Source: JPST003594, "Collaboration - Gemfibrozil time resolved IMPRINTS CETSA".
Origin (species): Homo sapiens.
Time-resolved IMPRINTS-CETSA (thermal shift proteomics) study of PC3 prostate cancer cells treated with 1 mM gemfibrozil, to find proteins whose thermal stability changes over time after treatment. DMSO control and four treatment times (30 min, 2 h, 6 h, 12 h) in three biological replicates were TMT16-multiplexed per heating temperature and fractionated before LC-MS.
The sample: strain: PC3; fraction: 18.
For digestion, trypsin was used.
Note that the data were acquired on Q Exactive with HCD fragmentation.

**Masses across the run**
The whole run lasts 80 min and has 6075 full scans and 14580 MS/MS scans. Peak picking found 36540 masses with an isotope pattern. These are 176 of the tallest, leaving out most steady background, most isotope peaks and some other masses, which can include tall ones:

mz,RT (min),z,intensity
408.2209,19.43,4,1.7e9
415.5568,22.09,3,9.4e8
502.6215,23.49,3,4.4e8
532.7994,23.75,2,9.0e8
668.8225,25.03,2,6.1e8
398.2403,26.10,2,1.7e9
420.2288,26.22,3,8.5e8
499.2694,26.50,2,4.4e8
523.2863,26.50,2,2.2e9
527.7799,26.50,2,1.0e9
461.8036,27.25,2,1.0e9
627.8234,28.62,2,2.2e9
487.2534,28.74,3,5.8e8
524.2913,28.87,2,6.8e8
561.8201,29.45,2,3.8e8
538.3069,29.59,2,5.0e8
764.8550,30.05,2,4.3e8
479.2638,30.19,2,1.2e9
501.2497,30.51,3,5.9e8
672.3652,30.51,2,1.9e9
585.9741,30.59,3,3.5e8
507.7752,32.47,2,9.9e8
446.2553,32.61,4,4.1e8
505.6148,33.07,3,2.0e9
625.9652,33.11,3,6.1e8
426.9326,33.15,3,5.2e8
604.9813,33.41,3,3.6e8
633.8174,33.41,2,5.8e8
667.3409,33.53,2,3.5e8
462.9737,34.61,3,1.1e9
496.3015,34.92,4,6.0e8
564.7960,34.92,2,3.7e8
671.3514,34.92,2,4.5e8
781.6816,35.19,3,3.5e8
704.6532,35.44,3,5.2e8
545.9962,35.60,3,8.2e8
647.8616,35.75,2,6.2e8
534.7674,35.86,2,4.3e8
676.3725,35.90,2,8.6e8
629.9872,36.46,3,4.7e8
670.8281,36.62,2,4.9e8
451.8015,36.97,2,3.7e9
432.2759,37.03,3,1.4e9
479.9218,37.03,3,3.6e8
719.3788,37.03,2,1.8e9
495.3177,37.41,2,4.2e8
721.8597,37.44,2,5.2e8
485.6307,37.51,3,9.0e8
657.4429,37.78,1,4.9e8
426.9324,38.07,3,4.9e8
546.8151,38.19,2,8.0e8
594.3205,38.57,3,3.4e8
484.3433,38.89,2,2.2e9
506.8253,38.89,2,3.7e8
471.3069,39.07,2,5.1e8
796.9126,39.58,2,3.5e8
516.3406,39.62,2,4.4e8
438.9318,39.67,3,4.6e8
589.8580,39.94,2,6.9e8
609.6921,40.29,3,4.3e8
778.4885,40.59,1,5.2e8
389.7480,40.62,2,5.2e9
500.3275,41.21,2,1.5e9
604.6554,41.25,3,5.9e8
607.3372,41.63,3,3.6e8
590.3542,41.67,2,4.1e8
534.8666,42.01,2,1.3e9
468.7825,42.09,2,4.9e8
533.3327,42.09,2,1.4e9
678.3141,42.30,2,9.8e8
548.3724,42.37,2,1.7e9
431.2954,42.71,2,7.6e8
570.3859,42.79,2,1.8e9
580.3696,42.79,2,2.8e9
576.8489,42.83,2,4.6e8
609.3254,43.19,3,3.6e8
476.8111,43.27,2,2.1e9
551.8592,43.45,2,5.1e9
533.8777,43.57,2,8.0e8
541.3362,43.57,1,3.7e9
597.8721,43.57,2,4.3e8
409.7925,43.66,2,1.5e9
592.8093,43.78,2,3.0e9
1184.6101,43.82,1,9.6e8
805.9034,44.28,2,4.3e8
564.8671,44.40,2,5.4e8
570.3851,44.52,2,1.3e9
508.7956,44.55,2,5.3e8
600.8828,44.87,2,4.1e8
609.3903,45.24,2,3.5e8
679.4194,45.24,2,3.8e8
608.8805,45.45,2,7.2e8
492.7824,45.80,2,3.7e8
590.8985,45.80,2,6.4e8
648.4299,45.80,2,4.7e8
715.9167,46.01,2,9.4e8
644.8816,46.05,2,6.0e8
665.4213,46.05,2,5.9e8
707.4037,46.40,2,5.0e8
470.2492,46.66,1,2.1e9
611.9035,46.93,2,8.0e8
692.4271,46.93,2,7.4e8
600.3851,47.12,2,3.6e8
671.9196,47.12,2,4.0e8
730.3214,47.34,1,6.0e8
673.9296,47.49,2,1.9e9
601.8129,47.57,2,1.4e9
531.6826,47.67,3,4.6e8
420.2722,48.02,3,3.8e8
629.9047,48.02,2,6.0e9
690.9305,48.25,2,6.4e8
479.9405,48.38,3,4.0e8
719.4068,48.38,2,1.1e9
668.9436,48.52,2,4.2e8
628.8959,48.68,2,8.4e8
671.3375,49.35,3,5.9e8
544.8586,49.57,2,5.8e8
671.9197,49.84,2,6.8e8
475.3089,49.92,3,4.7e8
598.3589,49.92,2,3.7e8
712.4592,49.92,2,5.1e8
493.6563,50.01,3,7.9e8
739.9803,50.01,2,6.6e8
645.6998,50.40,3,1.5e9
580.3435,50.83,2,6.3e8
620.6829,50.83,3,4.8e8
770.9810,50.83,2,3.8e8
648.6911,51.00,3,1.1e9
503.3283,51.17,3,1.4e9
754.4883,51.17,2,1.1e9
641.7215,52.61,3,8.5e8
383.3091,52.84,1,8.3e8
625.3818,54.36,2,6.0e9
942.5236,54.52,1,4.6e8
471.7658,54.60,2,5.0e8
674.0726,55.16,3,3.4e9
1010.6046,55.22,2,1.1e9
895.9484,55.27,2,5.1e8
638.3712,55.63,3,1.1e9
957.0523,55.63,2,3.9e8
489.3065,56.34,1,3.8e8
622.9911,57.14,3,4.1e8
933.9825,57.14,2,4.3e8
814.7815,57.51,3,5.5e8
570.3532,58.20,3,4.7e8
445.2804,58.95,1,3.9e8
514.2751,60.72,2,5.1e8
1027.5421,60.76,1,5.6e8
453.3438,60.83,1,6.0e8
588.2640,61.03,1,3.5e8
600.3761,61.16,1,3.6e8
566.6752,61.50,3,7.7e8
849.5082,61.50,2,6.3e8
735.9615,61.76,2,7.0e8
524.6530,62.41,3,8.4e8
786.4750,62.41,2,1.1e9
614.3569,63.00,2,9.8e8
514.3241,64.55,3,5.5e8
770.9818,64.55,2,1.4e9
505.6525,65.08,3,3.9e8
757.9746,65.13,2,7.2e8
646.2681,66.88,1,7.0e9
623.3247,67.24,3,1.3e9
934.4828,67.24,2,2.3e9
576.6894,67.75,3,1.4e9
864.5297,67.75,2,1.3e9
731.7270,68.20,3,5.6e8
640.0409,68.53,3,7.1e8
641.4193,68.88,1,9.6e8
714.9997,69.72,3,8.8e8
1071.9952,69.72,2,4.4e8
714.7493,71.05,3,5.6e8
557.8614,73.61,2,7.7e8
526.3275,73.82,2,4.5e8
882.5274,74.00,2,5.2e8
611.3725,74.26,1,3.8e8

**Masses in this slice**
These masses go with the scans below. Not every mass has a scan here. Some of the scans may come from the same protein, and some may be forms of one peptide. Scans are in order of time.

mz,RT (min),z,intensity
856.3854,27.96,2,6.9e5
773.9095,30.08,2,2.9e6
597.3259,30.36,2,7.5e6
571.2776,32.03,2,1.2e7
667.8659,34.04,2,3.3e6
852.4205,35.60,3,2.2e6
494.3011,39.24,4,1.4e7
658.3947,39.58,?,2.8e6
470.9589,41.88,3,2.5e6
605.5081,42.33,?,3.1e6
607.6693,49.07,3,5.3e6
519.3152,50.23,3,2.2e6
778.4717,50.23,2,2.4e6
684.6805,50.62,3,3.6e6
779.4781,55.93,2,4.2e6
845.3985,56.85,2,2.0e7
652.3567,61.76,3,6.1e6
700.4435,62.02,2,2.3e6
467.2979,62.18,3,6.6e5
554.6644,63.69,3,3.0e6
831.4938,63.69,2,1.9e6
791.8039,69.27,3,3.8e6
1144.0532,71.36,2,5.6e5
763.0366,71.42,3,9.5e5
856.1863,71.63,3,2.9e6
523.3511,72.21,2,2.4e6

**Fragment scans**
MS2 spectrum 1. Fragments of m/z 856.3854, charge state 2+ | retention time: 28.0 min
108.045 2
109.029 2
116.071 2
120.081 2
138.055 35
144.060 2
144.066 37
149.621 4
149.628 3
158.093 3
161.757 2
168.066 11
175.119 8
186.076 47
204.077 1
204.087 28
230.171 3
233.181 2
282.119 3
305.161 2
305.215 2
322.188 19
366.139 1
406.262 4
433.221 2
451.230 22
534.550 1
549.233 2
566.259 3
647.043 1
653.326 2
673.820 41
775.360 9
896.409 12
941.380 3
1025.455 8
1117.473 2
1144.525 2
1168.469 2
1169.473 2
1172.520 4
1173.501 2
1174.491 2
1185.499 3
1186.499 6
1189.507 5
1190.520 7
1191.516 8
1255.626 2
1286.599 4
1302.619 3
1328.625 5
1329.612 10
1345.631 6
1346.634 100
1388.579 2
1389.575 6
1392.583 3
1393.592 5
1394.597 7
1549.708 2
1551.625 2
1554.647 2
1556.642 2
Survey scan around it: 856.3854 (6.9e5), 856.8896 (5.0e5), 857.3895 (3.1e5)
Plausible peptides: {"(tmtpro)-TC(cam)SQDEFR, carrying O-linked sugar of composition HexNAc1Hex1 (+365.132 Da) at an undetermined site": "probable, 90%"}
Protein: Low-density lipoprotein receptor (LDLR, P01130)
Ion assignments:
- 1346.634: Y0
- 186.076: oxonium HexNAc-H2O
- 673.820: Y0 2+
- 144.066: oxonium HexNAc fragment
- 138.055: oxonium HexNAc fragment
- 204.087: oxonium HexNAc
- 451.230: y3
- 322.188: y2
- 896.409: b5
- 168.066: oxonium HexNAc-2H2O
- 775.360: Y1 2+
- 1025.455: b6
- 175.119: y1
- 1172.520: b7
- 406.262: b1
- 941.380: y7
- 566.259: y4
- 158.093: y1-NH3
- 1549.708: Y1
- 653.326: b3
- 433.221: y3-H2O
- 120.081: imm(F)
- 305.215: whole tag
- 549.233: y4-NH3
- 1144.525: a7
- 305.161: y2-NH3
- 366.139: oxonium HexHexNAc

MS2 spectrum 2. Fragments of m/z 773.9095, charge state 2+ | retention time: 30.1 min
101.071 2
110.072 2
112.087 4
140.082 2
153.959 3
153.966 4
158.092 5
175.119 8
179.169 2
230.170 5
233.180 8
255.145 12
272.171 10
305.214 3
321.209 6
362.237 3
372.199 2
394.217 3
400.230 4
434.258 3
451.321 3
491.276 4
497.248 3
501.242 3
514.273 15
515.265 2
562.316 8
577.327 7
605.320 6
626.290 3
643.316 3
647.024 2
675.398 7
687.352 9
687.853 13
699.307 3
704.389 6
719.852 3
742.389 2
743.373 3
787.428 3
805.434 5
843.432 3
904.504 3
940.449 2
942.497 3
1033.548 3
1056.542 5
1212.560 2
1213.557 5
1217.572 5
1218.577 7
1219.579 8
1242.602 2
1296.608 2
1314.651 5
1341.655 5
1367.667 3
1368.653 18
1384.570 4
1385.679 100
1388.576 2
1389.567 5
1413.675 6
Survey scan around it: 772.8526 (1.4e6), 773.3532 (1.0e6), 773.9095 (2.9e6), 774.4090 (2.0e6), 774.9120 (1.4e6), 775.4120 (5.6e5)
Plausible peptides: {"(tmtpro)-GENVTVENQPR": "confident, 99%"}
Protein: Exocyst complex component 4 (EXOC4, Q96A65)
Ion assignments:
- 514.273: y4
- 255.145: y2-NH3
- 272.171: y2
- 175.119: y1
- 577.327: a3
- 605.320: b3
- 704.389: b4
- 1056.542: y9
- 158.092: y1-NH3
- 805.434: b5
- 112.087: imm(R-NH3)
- 491.276: b2
- 400.230: y3
- 843.432: y7
- 626.290: y5-NH3
- 942.497: y8
- 305.214: whole tag
- 643.316: y5
- 1033.548: b7
- 497.248: y4-NH3
- 787.428: b5-H2O
- 904.504: b6
- 362.237: b1
- 742.389: y6
- 101.071: imm(Q)

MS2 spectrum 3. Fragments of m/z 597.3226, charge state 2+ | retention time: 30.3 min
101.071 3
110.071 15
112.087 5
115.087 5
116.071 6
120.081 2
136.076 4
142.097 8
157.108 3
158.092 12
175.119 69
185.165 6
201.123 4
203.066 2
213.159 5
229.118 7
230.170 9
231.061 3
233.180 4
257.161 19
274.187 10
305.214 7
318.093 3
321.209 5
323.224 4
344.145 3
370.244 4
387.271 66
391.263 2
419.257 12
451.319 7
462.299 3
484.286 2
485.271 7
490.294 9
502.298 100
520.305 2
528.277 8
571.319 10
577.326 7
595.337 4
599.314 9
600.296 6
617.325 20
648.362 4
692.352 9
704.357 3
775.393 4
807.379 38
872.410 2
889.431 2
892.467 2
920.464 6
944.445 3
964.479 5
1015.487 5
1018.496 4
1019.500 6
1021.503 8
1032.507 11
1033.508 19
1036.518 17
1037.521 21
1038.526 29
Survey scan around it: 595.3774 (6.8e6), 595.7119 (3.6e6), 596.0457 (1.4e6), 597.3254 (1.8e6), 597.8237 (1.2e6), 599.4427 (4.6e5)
Plausible peptides: {"(tmtpro)-NASN(deam)DIVR": "probable, 90%"}
Protein: 26S proteasome non-ATPase regulatory subunit 1 (PSMD1, Q99460)
Ion assignments:
- 502.298: y4
- 175.119: y1
- 387.271: y3
- 807.379: b5
- 617.325: y5
- 257.161: y2-NH3
- 158.092: y1-NH3
- 419.257: b1
- 274.187: y2
- 490.294: b2
- 692.352: b4
- 599.314: y5-H2O
- 229.118: int. DI
- 485.271: y4-NH3
- 305.214: whole tag
- 577.326: b3
- 920.464: b6
- 185.165: int. IV-CO
- 600.296: y5-NH3
- 112.087: imm(R-NH3)
- 213.159: int. IV
- 775.393: y7
- 370.244: y3-NH3
- 201.123: int. DI-CO
- 318.093: int. SN(deam)D
- 704.357: y6
- 344.145: int. N(deam)DI
- 231.061: int. N(deam)D
- 157.108: y1-H2O
- 462.299: a2
- 391.263: a1
- 203.066: int. SN(deam)
- 484.286: y4-H2O
- 892.467: a6

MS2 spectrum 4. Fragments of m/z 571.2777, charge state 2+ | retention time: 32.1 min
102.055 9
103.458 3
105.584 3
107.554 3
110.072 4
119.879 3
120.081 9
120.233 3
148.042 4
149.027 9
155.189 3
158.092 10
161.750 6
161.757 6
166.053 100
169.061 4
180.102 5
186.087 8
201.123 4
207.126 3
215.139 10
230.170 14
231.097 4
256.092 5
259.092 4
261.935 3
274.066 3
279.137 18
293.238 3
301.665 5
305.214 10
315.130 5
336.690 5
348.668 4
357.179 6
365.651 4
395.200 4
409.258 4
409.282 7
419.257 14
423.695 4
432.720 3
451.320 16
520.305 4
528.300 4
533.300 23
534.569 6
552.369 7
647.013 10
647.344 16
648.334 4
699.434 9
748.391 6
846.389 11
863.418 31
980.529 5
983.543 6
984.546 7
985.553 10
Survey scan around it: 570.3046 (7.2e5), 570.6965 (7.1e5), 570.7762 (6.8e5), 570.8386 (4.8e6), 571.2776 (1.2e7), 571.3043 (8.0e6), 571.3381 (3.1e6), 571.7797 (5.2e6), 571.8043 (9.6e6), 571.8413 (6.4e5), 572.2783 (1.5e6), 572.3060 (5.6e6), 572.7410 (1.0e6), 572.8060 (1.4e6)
Plausible peptides: {"(tmtpro)-NNNTDLM(ox)": "confident, 99%"}
Protein: 26S proteasome non-ATPase regulatory subunit 1 (PSMD1, Q99460)
Ion assignments:
- 166.053: y1
- 863.418: b5
- 533.300: b2
- 279.137: y2
- 647.344: b3
- 419.257: b1
- 846.389: b5-NH3
- 305.214: whole tag
- 215.139: y2-CH4SO
- 102.055: y1-CH4SO
- 748.391: b4
- 148.042: y1-H2O

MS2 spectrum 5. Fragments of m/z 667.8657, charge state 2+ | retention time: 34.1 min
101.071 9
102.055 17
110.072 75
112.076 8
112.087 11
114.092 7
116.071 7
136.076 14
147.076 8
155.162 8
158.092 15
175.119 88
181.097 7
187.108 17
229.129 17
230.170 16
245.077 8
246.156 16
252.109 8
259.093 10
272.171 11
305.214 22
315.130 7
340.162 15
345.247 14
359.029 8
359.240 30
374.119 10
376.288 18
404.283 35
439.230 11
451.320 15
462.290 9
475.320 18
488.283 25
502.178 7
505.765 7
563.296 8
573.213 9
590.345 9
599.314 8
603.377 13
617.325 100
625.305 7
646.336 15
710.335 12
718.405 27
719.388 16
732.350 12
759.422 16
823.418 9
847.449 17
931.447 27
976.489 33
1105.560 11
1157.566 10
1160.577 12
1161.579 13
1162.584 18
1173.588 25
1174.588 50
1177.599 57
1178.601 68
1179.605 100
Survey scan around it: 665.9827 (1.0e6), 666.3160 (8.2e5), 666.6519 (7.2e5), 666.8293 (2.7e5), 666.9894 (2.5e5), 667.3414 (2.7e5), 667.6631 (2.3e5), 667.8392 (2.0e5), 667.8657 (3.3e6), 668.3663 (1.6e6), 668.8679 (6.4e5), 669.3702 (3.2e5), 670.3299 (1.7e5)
Plausible peptides: {"(tmtpro)-VAQDEEIAR": "confident, 99%"}
Protein: Coiled-coil domain-containing protein 50 (CCDC50, Q8IVM0)
Ion assignments:
- 617.325: y5
- 175.119: y1
- 404.283: b1
- 976.489: b6
- 359.240: y3
- 718.405: b4
- 931.447: y8
- 488.283: y4
- 305.214: whole tag
- 475.320: b2
- 376.288: a1
- 847.449: b5
- 229.129: y2-NH3
- 102.055: imm(E)
- 246.156: y2
- 158.092: y1-NH3
- 603.377: b3
- 732.350: y6
- 112.087: imm(R-NH3)
- 374.119: int. DEE
- 101.071: imm(Q)
- 599.314: y5-H2O
- 502.178: int. QDEE
- 315.130: int. AQD

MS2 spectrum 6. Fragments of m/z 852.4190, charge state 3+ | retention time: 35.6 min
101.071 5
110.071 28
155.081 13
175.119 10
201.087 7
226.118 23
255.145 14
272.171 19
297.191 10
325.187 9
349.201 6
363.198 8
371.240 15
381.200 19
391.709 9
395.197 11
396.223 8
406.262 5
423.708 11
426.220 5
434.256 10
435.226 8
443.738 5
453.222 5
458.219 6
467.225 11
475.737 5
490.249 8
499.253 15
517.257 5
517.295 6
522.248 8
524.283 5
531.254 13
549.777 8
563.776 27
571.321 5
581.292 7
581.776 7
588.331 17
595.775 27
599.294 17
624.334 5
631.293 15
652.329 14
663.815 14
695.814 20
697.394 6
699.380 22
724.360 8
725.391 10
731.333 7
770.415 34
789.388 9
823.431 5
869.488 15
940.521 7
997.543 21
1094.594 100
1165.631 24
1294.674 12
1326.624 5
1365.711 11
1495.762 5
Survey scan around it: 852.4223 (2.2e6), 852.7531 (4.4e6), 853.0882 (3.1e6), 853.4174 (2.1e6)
Plausible peptides: {"(tmtpro)-EM(ox)AHGSQEAEAPGAVAGAAEVPR": "confident, 99%"}
Protein: NudC domain-containing protein 3 (NUDCD3, Q8IVD9)
Ion assignments:
- 1094.594: y12
- 770.415: y8
- 110.071: imm(H)
- 595.775: b8 2+
- 1165.631: y13
- 226.118: int. APG
- 699.380: y7
- 997.543: y11
- 695.814: b10 2+
- 272.171: y2
- 588.331: b3-CH4SO
- 631.293: b9 2+
- 371.240: y3
- 869.488: y9
- 255.145: y2-NH3
- 652.329: b3
- 531.254: b7 2+
- 155.081: int. PG
- 1294.674: y14
- 1365.711: y15
- 423.708: b5 2+
- 467.225: b6 2+
- 395.197: b4 2+
- 725.391: b4-CH4SO
- 434.256: b1
- 175.119: y1
- 325.187: int. PGAV
- 789.388: b4
- 396.223: int. PGAVA
- 522.248: b7-H2O 2+
- 731.333: b11 2+
- 581.292: b2
- 201.087: int. EA
- 940.521: y10
- 458.219: b6-H2O 2+
- 517.295: b2-CH4SO
- 101.071: imm(Q)
- 571.321: y5
- 1326.624: b10-CH4SO
- 624.334: a3
- 406.262: a1

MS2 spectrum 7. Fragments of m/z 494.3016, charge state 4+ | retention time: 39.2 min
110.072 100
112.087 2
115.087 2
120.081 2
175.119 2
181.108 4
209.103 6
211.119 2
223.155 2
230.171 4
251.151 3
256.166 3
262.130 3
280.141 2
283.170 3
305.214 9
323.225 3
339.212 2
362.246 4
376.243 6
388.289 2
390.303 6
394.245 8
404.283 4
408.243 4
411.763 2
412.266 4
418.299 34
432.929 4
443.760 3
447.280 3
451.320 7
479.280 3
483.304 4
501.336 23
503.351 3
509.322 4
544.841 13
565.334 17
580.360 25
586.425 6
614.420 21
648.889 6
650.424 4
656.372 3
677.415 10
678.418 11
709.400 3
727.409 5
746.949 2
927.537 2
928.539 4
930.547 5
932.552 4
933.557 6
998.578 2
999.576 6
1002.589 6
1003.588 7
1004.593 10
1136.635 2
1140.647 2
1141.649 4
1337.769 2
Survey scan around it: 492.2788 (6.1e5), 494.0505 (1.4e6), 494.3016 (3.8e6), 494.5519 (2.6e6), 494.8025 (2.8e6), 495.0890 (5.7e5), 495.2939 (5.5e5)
Plausible peptides: {"(tmtpro)-LM(ox)LHAAIARPEK(tmtpro)": "confident, 99%"}
Protein: Palmitoyl-protein thioesterase ABHD10, mitochondrial (ABHD10, Q9NUJ1)
Ion assignments:
- 110.072: imm(H)
- 418.299: b1
- 580.360: y2
- 501.336: b2-CH4SO
- 614.420: b3-CH4SO
- 565.334: b2
- 544.841: y7 2+
- 678.418: b3
- 677.415: y3
- 305.214: whole tag
- 451.320: y1
- 390.303: a1
- 209.103: int. HA
- 648.889: y9 2+
- 650.424: a3
- 408.243: b4 2+
- 181.108: int. HA-CO
- 432.929: y9 3+
- 412.266: int. AIAR
- 509.322: y6 2+
- 479.280: b6 2+
- 443.760: b5 2+
- 256.166: int. AAI
- 251.151: int. LH
- 280.141: int. HAA
- 223.155: int. LH-CO
- 339.212: y3 2+
- 112.087: imm(R-NH3)

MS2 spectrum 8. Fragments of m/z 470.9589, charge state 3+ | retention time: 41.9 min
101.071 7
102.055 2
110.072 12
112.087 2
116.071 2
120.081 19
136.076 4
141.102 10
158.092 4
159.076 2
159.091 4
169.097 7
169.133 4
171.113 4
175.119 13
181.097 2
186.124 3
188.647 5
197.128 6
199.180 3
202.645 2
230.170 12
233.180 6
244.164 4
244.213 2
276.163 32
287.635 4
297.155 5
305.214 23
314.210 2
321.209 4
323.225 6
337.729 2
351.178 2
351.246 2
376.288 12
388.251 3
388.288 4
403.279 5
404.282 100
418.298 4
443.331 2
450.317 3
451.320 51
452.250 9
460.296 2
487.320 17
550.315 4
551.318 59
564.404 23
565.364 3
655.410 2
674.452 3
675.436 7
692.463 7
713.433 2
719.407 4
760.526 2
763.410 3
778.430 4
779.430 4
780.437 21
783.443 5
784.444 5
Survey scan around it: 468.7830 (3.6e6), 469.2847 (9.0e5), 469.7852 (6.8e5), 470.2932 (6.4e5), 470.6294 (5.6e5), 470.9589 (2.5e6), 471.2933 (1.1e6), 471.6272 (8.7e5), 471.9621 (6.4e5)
Plausible peptides: {"(tmtpro)-VM(ox)PAQLK(tmtpro)": "confident, 99%"}
Protein: 26S proteasome non-ATPase regulatory subunit 1 (PSMD1, Q99460)
Ion assignments:
- 404.282: b1
- 551.318: b2
- 451.320: y1
- 564.404: y2
- 305.214: whole tag
- 487.320: b2-CH4SO
- 376.288: a1
- 141.102: int. PA-CO
- 692.463: y3
- 169.097: int. PA
- 675.436: y3-NH3
- 101.071: imm(Q)
- 297.155: int. PAQ
- 719.407: b4
- 674.452: y3-H2O
- 655.410: b4-CH4SO

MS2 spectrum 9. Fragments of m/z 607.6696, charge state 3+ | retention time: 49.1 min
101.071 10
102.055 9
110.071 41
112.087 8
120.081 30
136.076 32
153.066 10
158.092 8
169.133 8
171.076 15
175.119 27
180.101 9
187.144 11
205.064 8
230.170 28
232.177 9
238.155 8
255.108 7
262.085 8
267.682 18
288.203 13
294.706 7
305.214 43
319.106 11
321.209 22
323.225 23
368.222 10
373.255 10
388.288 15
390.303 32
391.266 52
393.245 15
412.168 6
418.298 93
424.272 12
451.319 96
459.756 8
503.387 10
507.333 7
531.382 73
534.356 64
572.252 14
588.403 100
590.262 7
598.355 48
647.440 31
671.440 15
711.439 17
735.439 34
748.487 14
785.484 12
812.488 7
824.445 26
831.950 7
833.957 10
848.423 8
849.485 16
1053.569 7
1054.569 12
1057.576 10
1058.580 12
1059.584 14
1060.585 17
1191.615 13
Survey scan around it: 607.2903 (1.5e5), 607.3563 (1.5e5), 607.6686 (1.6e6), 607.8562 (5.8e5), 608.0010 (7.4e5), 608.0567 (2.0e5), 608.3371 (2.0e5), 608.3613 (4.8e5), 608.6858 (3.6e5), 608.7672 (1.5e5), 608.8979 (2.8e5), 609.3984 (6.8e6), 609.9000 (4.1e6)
Plausible peptides: {"(tmtpro)-LIGM(ox)NC(cam)TLM(ox)K(tmtpro)": "confident, 99%"}
Protein: Ribonucleoside-diphosphate reductase subunit M2 (RRM2, P31350)
Ion assignments:
- 588.403: b3
- 451.319: y1
- 418.298: b1
- 531.382: b2
- 534.356: y2-CH4SO
- 598.355: y2
- 305.214: whole tag
- 735.439: b4
- 390.303: a1
- 647.440: y3-CH4SO
- 711.439: y3
- 849.485: b5
- 671.440: b4-CH4SO
- 748.487: y4-CH4SO
- 785.484: b5-CH4SO
- 319.106: int. GM(ox)N
- 503.387: a2
- 812.488: y4

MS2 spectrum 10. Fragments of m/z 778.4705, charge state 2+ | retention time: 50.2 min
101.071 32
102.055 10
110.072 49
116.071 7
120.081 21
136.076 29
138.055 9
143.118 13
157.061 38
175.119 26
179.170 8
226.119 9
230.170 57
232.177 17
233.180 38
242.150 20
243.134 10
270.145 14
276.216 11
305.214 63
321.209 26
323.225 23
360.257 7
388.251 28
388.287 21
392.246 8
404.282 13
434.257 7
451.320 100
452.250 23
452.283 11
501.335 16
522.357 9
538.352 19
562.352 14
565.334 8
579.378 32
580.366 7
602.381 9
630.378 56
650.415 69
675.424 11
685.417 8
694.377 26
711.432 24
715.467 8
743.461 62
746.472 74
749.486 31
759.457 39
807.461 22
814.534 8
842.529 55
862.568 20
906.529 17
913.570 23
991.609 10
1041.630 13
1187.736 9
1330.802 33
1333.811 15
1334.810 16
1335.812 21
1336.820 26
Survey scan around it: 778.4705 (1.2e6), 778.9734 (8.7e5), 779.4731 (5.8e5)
Plausible peptides: {"(tmtpro)-M(ox)LELVAQK(tmtpro)": "confident, 99%"}
Protein: UBX domain-containing protein 1 (UBXN1, Q04323)
Ion assignments:
- 451.320: y1
- 746.472: precursor-CH4SO 2+
- 650.415: y3
- 305.214: whole tag
- 743.461: b4-CH4SO
- 630.378: b3-CH4SO
- 842.529: b5-CH4SO
- 101.071: imm(Q)
- 579.378: y2
- 749.486: y4
- 694.377: b3
- 452.250: b1
- 913.570: b6-CH4SO
- 807.461: b4
- 862.568: y5
- 906.529: b5
- 501.335: b2-CH4SO
- 562.352: y2-NH3
- 1041.630: b7-CH4SO
- 991.609: y6
- 102.055: imm(E)
- 565.334: b2

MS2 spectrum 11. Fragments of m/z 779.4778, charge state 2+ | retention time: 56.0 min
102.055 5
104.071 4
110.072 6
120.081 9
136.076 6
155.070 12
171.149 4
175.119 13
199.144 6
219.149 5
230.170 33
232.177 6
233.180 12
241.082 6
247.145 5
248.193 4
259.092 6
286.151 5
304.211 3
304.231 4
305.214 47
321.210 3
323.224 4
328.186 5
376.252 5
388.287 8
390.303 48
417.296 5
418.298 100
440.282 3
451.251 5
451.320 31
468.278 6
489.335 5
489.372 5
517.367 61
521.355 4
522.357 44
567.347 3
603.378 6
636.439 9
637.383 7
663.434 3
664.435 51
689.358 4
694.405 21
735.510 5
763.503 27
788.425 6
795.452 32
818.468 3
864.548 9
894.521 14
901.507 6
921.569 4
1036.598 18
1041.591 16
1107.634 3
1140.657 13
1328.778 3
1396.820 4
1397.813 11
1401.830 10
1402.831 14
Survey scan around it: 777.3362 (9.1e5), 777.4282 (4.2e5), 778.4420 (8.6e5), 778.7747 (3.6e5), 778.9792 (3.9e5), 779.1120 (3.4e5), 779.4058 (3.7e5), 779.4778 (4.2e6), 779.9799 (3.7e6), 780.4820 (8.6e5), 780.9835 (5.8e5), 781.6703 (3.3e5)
Plausible peptides: {"(tmtpro)-IVFAWWK(tmtpro)": "possible, 55%"}
Protein: RUS family member 1 (RUSF1, Q96GQ5), if the peptide is right
Ion assignments:
- 418.298: b1
- 517.367: b2
- 664.435: b3
- 390.303: a1
- 305.214: whole tag
- 451.320: y1
- 1041.591: y5
- 894.521: y4
- 1140.657: y6
- 120.081: imm(F)
- 636.439: a3
- 247.145: int. VF
- 219.149: int. VF-CO
- 489.372: a2
- 921.569: b5
- 1107.634: b6

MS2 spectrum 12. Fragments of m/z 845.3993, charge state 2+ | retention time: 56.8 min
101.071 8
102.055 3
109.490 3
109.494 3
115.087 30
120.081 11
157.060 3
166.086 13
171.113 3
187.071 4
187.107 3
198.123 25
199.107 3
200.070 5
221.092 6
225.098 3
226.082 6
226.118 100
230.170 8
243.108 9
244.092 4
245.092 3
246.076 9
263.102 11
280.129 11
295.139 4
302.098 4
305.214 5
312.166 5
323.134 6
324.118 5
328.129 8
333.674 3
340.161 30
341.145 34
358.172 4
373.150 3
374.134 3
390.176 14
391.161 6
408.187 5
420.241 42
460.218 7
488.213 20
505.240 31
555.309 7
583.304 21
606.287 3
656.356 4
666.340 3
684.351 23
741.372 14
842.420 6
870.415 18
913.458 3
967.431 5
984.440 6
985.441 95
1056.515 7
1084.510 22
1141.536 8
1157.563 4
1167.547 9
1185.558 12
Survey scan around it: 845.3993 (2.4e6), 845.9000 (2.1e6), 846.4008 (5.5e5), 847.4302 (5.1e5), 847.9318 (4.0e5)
Plausible peptides: {"(tmtpro)-DYTGEDVTPQNF": "confident, 99%"}
Protein: Legumain (LGMN, Q99538)
Ion assignments:
- 226.118: int. PQ
- 985.441: b6
- 420.241: b1
- 505.240: y4
- 340.161: int. PQN
- 198.123: int. PQ-CO
- 684.351: b3
- 1084.510: b7
- 583.304: b2
- 488.213: y4-NH3
- 870.415: b5
- 741.372: b4
- 390.176: y3-H2O
- 166.086: y1
- 1185.558: b8
- 263.102: y2-NH3
- 120.081: imm(F)
- 280.129: y2
- 1167.547: b8-H2O
- 243.108: int. QN
- 101.071: imm(Q)
- 1056.515: a7
- 555.309: a2
- 842.420: a5
- 391.161: y3-NH3
- 305.214: whole tag
- 408.187: y3
- 967.431: b6-H2O
- 187.071: int. GE
- 1157.563: a8
- 302.098: int. GED
- 656.356: a3
- 171.113: int. TP-CO
- 102.055: imm(E)
- 199.107: int. TP
- 606.287: y5
- 666.340: b3-H2O

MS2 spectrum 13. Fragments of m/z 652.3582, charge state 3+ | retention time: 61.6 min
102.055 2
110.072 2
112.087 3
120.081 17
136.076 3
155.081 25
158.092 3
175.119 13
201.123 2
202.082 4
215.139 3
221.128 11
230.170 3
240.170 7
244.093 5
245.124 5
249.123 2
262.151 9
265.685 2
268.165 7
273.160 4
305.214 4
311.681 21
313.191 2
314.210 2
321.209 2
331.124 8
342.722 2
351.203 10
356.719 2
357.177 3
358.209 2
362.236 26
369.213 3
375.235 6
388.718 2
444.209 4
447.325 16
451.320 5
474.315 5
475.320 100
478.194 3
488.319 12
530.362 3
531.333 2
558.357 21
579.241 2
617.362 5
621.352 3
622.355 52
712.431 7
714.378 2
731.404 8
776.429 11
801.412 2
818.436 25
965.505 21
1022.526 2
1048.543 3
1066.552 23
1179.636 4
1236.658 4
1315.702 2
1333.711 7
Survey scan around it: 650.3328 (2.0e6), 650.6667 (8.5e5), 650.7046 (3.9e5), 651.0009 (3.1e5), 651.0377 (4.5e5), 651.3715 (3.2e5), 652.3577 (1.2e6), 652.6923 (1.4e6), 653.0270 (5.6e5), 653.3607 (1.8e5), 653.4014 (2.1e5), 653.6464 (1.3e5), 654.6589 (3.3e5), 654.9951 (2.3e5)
Plausible peptides: {"(tmtpro)-GLM(ox)PGLTFSNELISR": "confident, 99%"}
Protein: Ribonucleoside-diphosphate reductase subunit M2 (RRM2, P31350) (or a close relative)
Ion assignments:
- 475.320: b2
- 622.355: b3
- 362.236: b1
- 155.081: int. PG
- 818.436: y7
- 1066.552: y9
- 965.505: y8
- 558.357: b3-CH4SO
- 120.081: imm(F)
- 447.325: a2
- 175.119: y1
- 488.319: y4
- 221.128: int. TF-CO
- 776.429: b5
- 262.151: y2
- 331.124: int. SNE
- 731.404: y6
- 1333.711: y12
- 712.431: b5-CH4SO
- 268.165: int. PGL
- 375.235: y3
- 245.124: y2-NH3
- 244.093: int. NE
- 617.362: y5
- 444.209: int. SNEL
- 305.214: whole tag
- 1179.636: y10
- 1236.658: y11
- 202.082: int. SN
- 357.177: int. NEL
- 215.139: int. LT
- 369.213: int. PGLT
- 478.194: int. FSNE
- 1048.543: y9-H2O
- 158.092: y1-NH3
- 112.087: imm(R-NH3)
- 1315.702: y12-H2O
- 249.123: int. TF
- 714.378: y6-NH3
- 358.209: y3-NH3
- 801.412: y7-NH3
- 102.055: imm(E)
- 201.123: int. IS

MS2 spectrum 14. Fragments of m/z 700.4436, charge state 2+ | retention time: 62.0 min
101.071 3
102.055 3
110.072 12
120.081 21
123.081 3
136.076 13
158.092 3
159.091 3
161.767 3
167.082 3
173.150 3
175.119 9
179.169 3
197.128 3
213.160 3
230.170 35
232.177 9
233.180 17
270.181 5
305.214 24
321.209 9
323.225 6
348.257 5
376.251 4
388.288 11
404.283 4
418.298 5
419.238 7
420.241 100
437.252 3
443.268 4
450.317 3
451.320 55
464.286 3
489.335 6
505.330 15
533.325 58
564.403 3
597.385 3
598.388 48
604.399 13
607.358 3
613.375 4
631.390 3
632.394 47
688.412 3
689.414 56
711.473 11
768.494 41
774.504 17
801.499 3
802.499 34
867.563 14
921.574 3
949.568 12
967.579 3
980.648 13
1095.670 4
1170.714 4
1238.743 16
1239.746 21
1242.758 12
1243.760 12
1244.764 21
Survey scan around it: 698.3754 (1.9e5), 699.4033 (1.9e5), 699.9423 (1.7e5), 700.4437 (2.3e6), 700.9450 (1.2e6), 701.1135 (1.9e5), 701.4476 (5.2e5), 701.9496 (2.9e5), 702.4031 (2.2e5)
Plausible peptides: {"(tmtpro)-DLVGIFK(tmtpro)": "confident, 99%"}
Protein: WD repeat, SAM and U-box domain-containing protein 1 (WDSUB1, Q8N9V3)
Ion assignments:
- 420.241: b1
- 533.325: b2
- 689.414: b4
- 451.320: y1
- 598.388: y2
- 632.394: b3
- 768.494: y4
- 802.499: b5
- 305.214: whole tag
- 120.081: imm(F)
- 774.504: a5
- 505.330: a2
- 867.563: y5
- 604.399: a3
- 980.648: y6
- 949.568: b6
- 711.473: y3
- 270.181: int. LVG
- 921.574: a6
- 213.160: int. LV

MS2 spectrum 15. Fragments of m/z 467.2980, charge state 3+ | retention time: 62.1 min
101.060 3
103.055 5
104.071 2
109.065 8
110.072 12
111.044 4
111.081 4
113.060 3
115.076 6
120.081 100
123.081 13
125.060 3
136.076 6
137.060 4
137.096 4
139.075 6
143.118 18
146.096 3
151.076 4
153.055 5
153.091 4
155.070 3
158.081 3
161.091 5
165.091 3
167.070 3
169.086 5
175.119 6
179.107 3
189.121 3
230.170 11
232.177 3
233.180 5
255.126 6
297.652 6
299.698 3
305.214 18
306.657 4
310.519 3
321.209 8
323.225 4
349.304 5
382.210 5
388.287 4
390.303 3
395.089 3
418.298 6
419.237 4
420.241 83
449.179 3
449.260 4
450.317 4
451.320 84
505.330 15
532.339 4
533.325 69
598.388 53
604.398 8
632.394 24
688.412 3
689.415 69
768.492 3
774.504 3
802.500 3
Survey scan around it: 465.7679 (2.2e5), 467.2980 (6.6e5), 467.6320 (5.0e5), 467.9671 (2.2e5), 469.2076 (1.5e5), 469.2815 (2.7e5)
Same neutral mass as scan 14, at another charge and at about the same time. The peaks in common include scan 14's b1, b2, b3, b4, b5, y1, y2 and y4.
Plausible peptides: {"(tmtpro)-DLVGIFK(tmtpro)": "probable, 95%"}
Protein: WD repeat, SAM and U-box domain-containing protein 1 (WDSUB1, Q8N9V3)
Ion assignments:
- 120.081: imm(F)
- 451.320: y1
- 420.241: b1
- 689.415: b4
- 533.325: b2
- 598.388: y2
- 632.394: b3
- 305.214: whole tag
- 505.330: a2
- 604.398: a3
- 768.492: y4
- 774.504: a5
- 299.698: y2 2+
- 802.500: b5

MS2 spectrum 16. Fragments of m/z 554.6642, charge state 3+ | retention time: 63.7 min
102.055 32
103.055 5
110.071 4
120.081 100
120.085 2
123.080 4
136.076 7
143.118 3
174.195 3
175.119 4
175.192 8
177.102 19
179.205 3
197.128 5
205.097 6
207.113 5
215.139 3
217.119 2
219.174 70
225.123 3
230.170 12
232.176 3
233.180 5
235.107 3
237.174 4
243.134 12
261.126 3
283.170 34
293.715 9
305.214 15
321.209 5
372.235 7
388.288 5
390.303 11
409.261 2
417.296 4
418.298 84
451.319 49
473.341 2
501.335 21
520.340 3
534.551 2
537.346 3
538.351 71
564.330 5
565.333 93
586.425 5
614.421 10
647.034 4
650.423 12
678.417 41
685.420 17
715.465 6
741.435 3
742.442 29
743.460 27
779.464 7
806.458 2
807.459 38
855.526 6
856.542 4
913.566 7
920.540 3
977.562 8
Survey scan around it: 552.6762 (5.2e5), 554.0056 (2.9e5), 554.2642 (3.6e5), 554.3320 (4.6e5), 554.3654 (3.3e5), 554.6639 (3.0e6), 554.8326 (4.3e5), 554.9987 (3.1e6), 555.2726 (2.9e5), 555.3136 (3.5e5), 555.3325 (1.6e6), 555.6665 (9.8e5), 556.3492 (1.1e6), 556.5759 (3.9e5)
Plausible peptides: {"(tmtpro)-LM(ox)LELGFSK(tmtpro)": "confident, 99%"}
Protein: Ribonucleoside-diphosphate reductase subunit M2 (RRM2, P31350)
Ion assignments:
- 120.081: imm(F)
- 565.333: b2
- 418.298: b1
- 538.351: y2
- 451.319: y1
- 678.417: b3
- 807.459: b4
- 102.055: imm(E)
- 742.442: y4
- 743.460: b4-CH4SO
- 501.335: b2-CH4SO
- 177.102: int. GF-CO
- 685.420: y3
- 305.214: whole tag
- 243.134: int. LE
- 650.423: a3
- 390.303: a1
- 614.421: b3-CH4SO
- 977.562: b6
- 913.566: b6-CH4SO
- 779.464: a4
- 855.526: y5
- 205.097: int. GF
- 207.113: int. FS-CO
- 856.542: b5-CH4SO
- 235.107: int. FS
- 225.123: int. LE-H2O
- 920.540: b5
- 215.139: int. LE-CO
- 520.340: y2-H2O
- 261.126: int. M(ox)L

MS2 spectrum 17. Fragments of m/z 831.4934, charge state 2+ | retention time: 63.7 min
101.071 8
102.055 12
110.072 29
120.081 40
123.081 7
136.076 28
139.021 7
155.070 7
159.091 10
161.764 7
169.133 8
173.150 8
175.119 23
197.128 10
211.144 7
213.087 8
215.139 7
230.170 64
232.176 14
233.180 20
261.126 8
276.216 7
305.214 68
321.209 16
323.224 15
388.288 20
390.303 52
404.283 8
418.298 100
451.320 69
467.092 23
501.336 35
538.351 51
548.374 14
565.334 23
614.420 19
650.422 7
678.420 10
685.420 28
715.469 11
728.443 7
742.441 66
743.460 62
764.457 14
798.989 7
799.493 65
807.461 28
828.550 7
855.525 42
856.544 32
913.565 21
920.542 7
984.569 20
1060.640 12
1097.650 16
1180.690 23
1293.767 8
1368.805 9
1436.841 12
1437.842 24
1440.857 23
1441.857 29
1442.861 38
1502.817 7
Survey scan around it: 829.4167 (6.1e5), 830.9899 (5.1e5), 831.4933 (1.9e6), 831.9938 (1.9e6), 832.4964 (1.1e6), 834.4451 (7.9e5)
Same neutral mass as scan 16, at another charge and at about the same time. Shared peaks include that scan's b3, b4, b5, y1, y2, y3, y4 and y5.
Plausible peptides: {"(tmtpro)-LM(ox)LELGFSK(tmtpro)": "confident, 99%"}
Protein: Ribonucleoside-diphosphate reductase subunit M2 (RRM2, P31350)
Ion assignments:
- 418.298: b1
- 451.320: y1
- 305.214: whole tag
- 742.441: y4
- 799.493: precursor-CH4SO 2+
- 743.460: b4-CH4SO
- 390.303: a1
- 538.351: y2
- 855.525: y5
- 120.081: imm(F)
- 501.336: b2-CH4SO
- 856.544: b5-CH4SO
- 807.461: b4
- 685.420: y3
- 565.334: b2
- 1180.690: y8-CH4SO
- 913.565: b6-CH4SO
- 984.569: y6
- 614.420: b3-CH4SO
- 1097.650: y7
- 1060.640: b7-CH4SO
- 102.055: imm(E)
- 678.420: b3
- 920.542: b5
- 650.422: a3

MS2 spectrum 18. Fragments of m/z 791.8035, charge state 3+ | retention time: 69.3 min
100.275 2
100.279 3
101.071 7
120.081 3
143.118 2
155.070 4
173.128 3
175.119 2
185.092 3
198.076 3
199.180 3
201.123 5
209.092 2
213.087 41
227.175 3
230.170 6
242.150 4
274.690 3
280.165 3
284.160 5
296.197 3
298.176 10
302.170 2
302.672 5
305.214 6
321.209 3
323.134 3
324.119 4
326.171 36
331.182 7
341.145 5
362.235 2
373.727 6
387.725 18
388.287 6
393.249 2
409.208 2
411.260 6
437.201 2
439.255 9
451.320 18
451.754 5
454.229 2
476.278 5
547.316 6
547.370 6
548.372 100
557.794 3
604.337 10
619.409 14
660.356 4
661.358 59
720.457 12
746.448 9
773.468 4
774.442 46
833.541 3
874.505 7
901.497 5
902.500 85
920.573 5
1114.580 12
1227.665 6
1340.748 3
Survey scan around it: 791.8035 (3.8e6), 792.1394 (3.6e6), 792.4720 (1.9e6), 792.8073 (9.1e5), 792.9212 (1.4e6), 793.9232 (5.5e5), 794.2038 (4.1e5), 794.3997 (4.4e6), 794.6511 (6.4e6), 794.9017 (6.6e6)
Plausible peptides: {"(tmtpro)-GNAGGIQPDLLISLTAPK(tmtpro)": "confident, 99%"}
Protein: NAD(P)H-hydrate epimerase (NAXE, Q8NCW5)
Ion assignments:
- 548.372: y2
- 902.500: b7
- 661.358: b5
- 774.442: b6
- 213.087: int. PD
- 326.171: int. PDL
- 451.320: y1
- 619.409: y3
- 720.457: y4
- 1114.580: b9
- 604.337: b4
- 746.448: a6
- 439.255: int. PDLL
- 101.071: imm(Q)
- 874.505: a7
- 305.214: whole tag
- 547.316: b3
- 1227.665: b10
- 341.145: int. QPD
- 920.573: y6
- 201.123: int. IS
- 476.278: b2
- 284.160: int. SLT-H2O
- 242.150: int. IQ
- 173.128: int. IS-CO
- 199.180: int. LL-CO
- 185.092: int. PD-CO
- 1340.748: b11
- 274.690: y2 2+
- 227.175: int. LL
- 833.541: y5
- 454.229: int. IQPD
- 362.235: b1
- 302.170: int. SLT

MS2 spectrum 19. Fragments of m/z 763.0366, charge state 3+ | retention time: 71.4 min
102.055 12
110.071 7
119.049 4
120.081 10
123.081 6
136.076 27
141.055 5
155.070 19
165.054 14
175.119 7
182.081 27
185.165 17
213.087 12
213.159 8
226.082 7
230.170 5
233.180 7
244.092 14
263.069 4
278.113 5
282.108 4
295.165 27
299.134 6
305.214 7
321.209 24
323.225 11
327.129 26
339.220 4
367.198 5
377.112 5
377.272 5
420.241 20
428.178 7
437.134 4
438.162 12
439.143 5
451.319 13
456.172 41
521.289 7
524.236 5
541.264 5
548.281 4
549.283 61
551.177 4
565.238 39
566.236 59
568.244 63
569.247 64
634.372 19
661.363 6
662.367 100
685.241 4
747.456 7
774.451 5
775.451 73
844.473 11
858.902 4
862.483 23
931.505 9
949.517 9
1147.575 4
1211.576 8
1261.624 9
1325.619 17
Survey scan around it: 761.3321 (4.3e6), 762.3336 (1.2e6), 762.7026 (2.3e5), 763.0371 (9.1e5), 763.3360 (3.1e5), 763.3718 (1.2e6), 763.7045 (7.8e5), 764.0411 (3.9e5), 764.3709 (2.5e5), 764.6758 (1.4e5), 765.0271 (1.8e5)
Plausible peptides: {"(tmtpro)-DEIISSM(ox)DNPDNEIVLY": "confident, 99%"}
Protein: NEDD8-activating enzyme E1 regulatory subunit (NAE1, Q13564)
Ion assignments:
- 662.367: b3
- 775.451: b4
- 549.283: b2
- 456.172: int. PDNE
- 136.076: imm(Y)
- 182.081: y1
- 295.165: y2
- 327.129: int. DNP
- 862.483: b5
- 420.241: b1
- 634.372: a3
- 185.165: int. IV-CO
- 1325.619: b9
- 244.092: int. NE
- 102.055: imm(E)
- 213.087: int. PD
- 844.473: b5-H2O
- 1261.624: b9-CH4SO
- 949.517: b6
- 931.505: b6-H2O
- 213.159: int. IV
- 1211.576: b8
- 305.214: whole tag
- 747.456: a4
- 226.082: int. NE-H2O
- 521.289: a2
- 377.112: int. M(ox)DN
- 263.069: int. M(ox)D
- 437.134: int. SSM(ox)D
- 1147.575: b8-CH4SO

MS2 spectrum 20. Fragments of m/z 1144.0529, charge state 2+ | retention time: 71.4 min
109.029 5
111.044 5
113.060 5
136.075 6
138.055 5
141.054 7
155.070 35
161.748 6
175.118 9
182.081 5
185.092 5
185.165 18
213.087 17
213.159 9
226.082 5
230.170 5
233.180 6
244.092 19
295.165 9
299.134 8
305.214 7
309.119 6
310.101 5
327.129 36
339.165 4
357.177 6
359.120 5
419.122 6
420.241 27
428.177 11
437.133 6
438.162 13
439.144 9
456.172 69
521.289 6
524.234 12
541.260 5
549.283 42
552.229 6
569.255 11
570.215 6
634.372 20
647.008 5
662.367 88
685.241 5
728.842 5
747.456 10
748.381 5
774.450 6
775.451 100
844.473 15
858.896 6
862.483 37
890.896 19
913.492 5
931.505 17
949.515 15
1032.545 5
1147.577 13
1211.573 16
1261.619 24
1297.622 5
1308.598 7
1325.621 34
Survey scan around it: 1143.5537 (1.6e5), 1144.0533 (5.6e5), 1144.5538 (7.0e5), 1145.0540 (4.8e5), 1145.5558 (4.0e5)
The same neutral mass as scan 19, in a different charge state and at about the same time. Recurring here: scan 19's b3, b4, b5, b6, b8, b9, y1 and y2.
Plausible peptides: {"(tmtpro)-DEIISSM(ox)DNPDNEIVLY": "confident, 99%"}
Protein: NEDD8-activating enzyme E1 regulatory subunit (NAE1, Q13564)
Ion assignments:
- 775.451: b4
- 662.367: b3
- 456.172: int. PDNE
- 549.283: b2
- 862.483: b5
- 327.129: int. DNP
- 1325.621: b9
- 420.241: b1
- 1261.619: b9-CH4SO
- 634.372: a3
- 244.092: int. NE
- 185.165: int. IV-CO
- 213.087: int. PD
- 931.505: b6-H2O
- 1211.573: b8
- 949.515: b6
- 844.473: b5-H2O
- 1147.577: b8-CH4SO
- 569.255: int. PDNEI
- 747.456: a4
- 213.159: int. IV
- 295.165: y2
- 305.214: whole tag
- 1308.598: b9-NH3
- 136.075: imm(Y)
- 521.289: a2
- 437.133: int. SSM(ox)D
- 357.177: int. NEI
- 182.081: y1
- 185.092: int. PD-CO
- 226.082: int. NE-H2O
- 1032.545: b7-CH4SO
- 359.120: int. DNE
- 1297.622: a9
- 339.165: int. NEI-H2O

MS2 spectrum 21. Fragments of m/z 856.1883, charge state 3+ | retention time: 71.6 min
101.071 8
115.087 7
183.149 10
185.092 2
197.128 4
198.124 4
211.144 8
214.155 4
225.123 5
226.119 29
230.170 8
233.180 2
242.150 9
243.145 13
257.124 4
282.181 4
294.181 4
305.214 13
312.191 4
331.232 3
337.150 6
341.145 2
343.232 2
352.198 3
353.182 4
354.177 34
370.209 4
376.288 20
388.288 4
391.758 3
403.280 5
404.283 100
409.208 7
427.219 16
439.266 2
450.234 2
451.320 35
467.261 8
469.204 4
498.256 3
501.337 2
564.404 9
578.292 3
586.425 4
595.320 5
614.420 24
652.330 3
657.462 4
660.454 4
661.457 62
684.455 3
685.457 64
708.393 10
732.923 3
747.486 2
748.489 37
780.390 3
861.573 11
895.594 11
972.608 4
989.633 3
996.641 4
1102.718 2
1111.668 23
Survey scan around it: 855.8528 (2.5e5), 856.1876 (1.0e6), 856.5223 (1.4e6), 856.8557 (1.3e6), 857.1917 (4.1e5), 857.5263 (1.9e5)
Plausible peptides: {"(tmtpro)-VPLAPITDPQQLQLSPLK(tmtpro)": "confident, 99%"}
Protein: Ribonucleoside-diphosphate reductase subunit M2 (RRM2, P31350)
Ion assignments:
- 404.283: b1
- 685.457: b4
- 661.457: y3
- 748.489: y4
- 451.320: y1
- 354.177: int. PQQ
- 226.119: int. PQ
- 614.420: b3
- 1111.668: b8
- 376.288: a1
- 427.219: int. PITD
- 305.214: whole tag
- 895.594: b6
- 861.573: y5
- 183.149: int. PL-CO
- 564.404: y2
- 242.150: int. QL
- 467.261: int. PQQL
- 101.071: imm(Q)
- 211.144: int. PL
- 595.320: int. PQQLQ
- 996.641: b7
- 586.425: a3
- 294.181: int. PIT-H2O
- 469.204: int. DPQQ
- 972.608: y6-NH3
- 198.124: int. PQ-CO
- 257.124: int. QQ
- 282.181: int. PLA
- 370.209: int. QQL
- 312.191: int. PIT
- 214.155: int. QL-CO
- 657.462: a4
- 989.633: y6
- 331.232: y3 2+
- 652.330: int. PITDPQ
- 185.092: int. SP
- 501.337: b2
- 1102.718: y7
- 341.145: int. DPQ

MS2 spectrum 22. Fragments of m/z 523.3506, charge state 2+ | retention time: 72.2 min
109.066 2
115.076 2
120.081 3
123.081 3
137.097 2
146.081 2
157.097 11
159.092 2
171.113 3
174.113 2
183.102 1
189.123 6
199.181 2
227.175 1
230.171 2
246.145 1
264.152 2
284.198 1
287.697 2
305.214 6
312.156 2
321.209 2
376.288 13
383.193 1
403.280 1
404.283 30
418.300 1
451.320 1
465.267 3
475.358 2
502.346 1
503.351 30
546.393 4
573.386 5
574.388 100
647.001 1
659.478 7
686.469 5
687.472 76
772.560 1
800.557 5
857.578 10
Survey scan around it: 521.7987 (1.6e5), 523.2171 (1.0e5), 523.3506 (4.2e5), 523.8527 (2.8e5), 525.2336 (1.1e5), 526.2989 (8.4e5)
Plausible peptides: {"(tmtpro)-VVALIGVA": "confident, 99%"}
Protein: Palmitoyl-protein thioesterase ABHD10, mitochondrial (ABHD10, Q9NUJ1)
Ion assignments:
- 574.388: b3
- 687.472: b4
- 503.351: b2
- 404.283: b1
- 376.288: a1
- 157.097: int. GV
- 857.578: b6
- 659.478: a4
- 305.214: whole tag
- 189.123: y2
- 800.557: b5
- 546.393: a3
- 171.113: y2-H2O
- 199.181: int. LI-CO
- 475.358: a2
- 772.560: a5
- 284.198: int. VAL
- 246.145: y3
- 227.175: int. LI

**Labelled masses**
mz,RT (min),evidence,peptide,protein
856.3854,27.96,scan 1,(tmtpro)-TC(cam)SQDEFR with O-linked sugar of composition HexNAc1Hex1 (+365.132 Da); the site is not settled,LDLR
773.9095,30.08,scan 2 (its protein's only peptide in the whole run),(tmtpro)-GENVTVENQPR,EXOC4 (rests on one peptide)
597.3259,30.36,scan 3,(tmtpro)-NASN(deam)DIVR,PSMD1
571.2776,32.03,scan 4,(tmtpro)-NNNTDLM(ox),PSMD1
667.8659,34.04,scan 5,(tmtpro)-VAQDEEIAR,CCDC50
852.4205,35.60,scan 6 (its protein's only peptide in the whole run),(tmtpro)-EM(ox)AHGSQEAEAPGAVAGAAEVPR,NUDCD3 (rests on one peptide)
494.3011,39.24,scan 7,(tmtpro)-LM(ox)LHAAIARPEK(tmtpro),ABHD10
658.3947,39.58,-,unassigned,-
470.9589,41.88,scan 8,(tmtpro)-VM(ox)PAQLK(tmtpro),PSMD1
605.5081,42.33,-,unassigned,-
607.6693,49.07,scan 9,(tmtpro)-LIGM(ox)NC(cam)TLM(ox)K(tmtpro),RRM2
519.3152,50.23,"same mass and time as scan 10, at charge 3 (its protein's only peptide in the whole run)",(tmtpro)-M(ox)LELVAQK(tmtpro),UBXN1 (rests on one peptide)
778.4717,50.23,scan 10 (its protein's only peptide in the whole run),(tmtpro)-M(ox)LELVAQK(tmtpro),UBXN1 (rests on one peptide)
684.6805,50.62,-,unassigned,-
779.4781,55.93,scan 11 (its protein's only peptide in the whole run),(tmtpro)-IVFAWWK(tmtpro) (uncertain),"RUSF1, if the peptide is right (rests on one peptide)"
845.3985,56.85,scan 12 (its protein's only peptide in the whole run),(tmtpro)-DYTGEDVTPQNF,LGMN (rests on one peptide)
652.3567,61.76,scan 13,(tmtpro)-GLM(ox)PGLTFSNELISR,RRM2 (or a close relative)
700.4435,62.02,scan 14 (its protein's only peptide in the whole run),(tmtpro)-DLVGIFK(tmtpro),WDSUB1 (rests on one peptide)
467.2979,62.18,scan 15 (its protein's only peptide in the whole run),(tmtpro)-DLVGIFK(tmtpro),WDSUB1 (rests on one peptide)
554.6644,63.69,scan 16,(tmtpro)-LM(ox)LELGFSK(tmtpro),RRM2
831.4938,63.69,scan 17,(tmtpro)-LM(ox)LELGFSK(tmtpro),RRM2
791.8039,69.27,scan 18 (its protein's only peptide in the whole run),(tmtpro)-GNAGGIQPDLLISLTAPK(tmtpro),NAXE (rests on one peptide)
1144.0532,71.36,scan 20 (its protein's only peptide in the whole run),(tmtpro)-DEIISSM(ox)DNPDNEIVLY,NAE1 (rests on one peptide)
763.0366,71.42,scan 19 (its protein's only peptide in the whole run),(tmtpro)-DEIISSM(ox)DNPDNEIVLY,NAE1 (rests on one peptide)
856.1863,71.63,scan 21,(tmtpro)-VPLAPITDPQQLQLSPLK(tmtpro),RRM2
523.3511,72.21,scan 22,(tmtpro)-VVALIGVA,ABHD10

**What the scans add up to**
- Scans 3, 4 and 8: 3 peptides of 26S proteasome non-ATPase regulatory subunit 1 (PSMD1, Q99460). These scans cover residues 345-351, 467-474 and 884-890 of its 953 residues.
- Scans 7 and 22: 2 peptides of Palmitoyl-protein thioesterase ABHD10, mitochondrial (ABHD10, Q9NUJ1). These scans cover residues 157-176 of its 306 residues.
- Scans 9, 13, 16, 17 and 21: 4 peptides of Ribonucleoside-diphosphate reductase subunit M2 (RRM2, P31350). These scans cover residues 6-23, 250-264, 312-321 and 331-339 of its 389 residues. 1 of the peptides could also come from a close relative.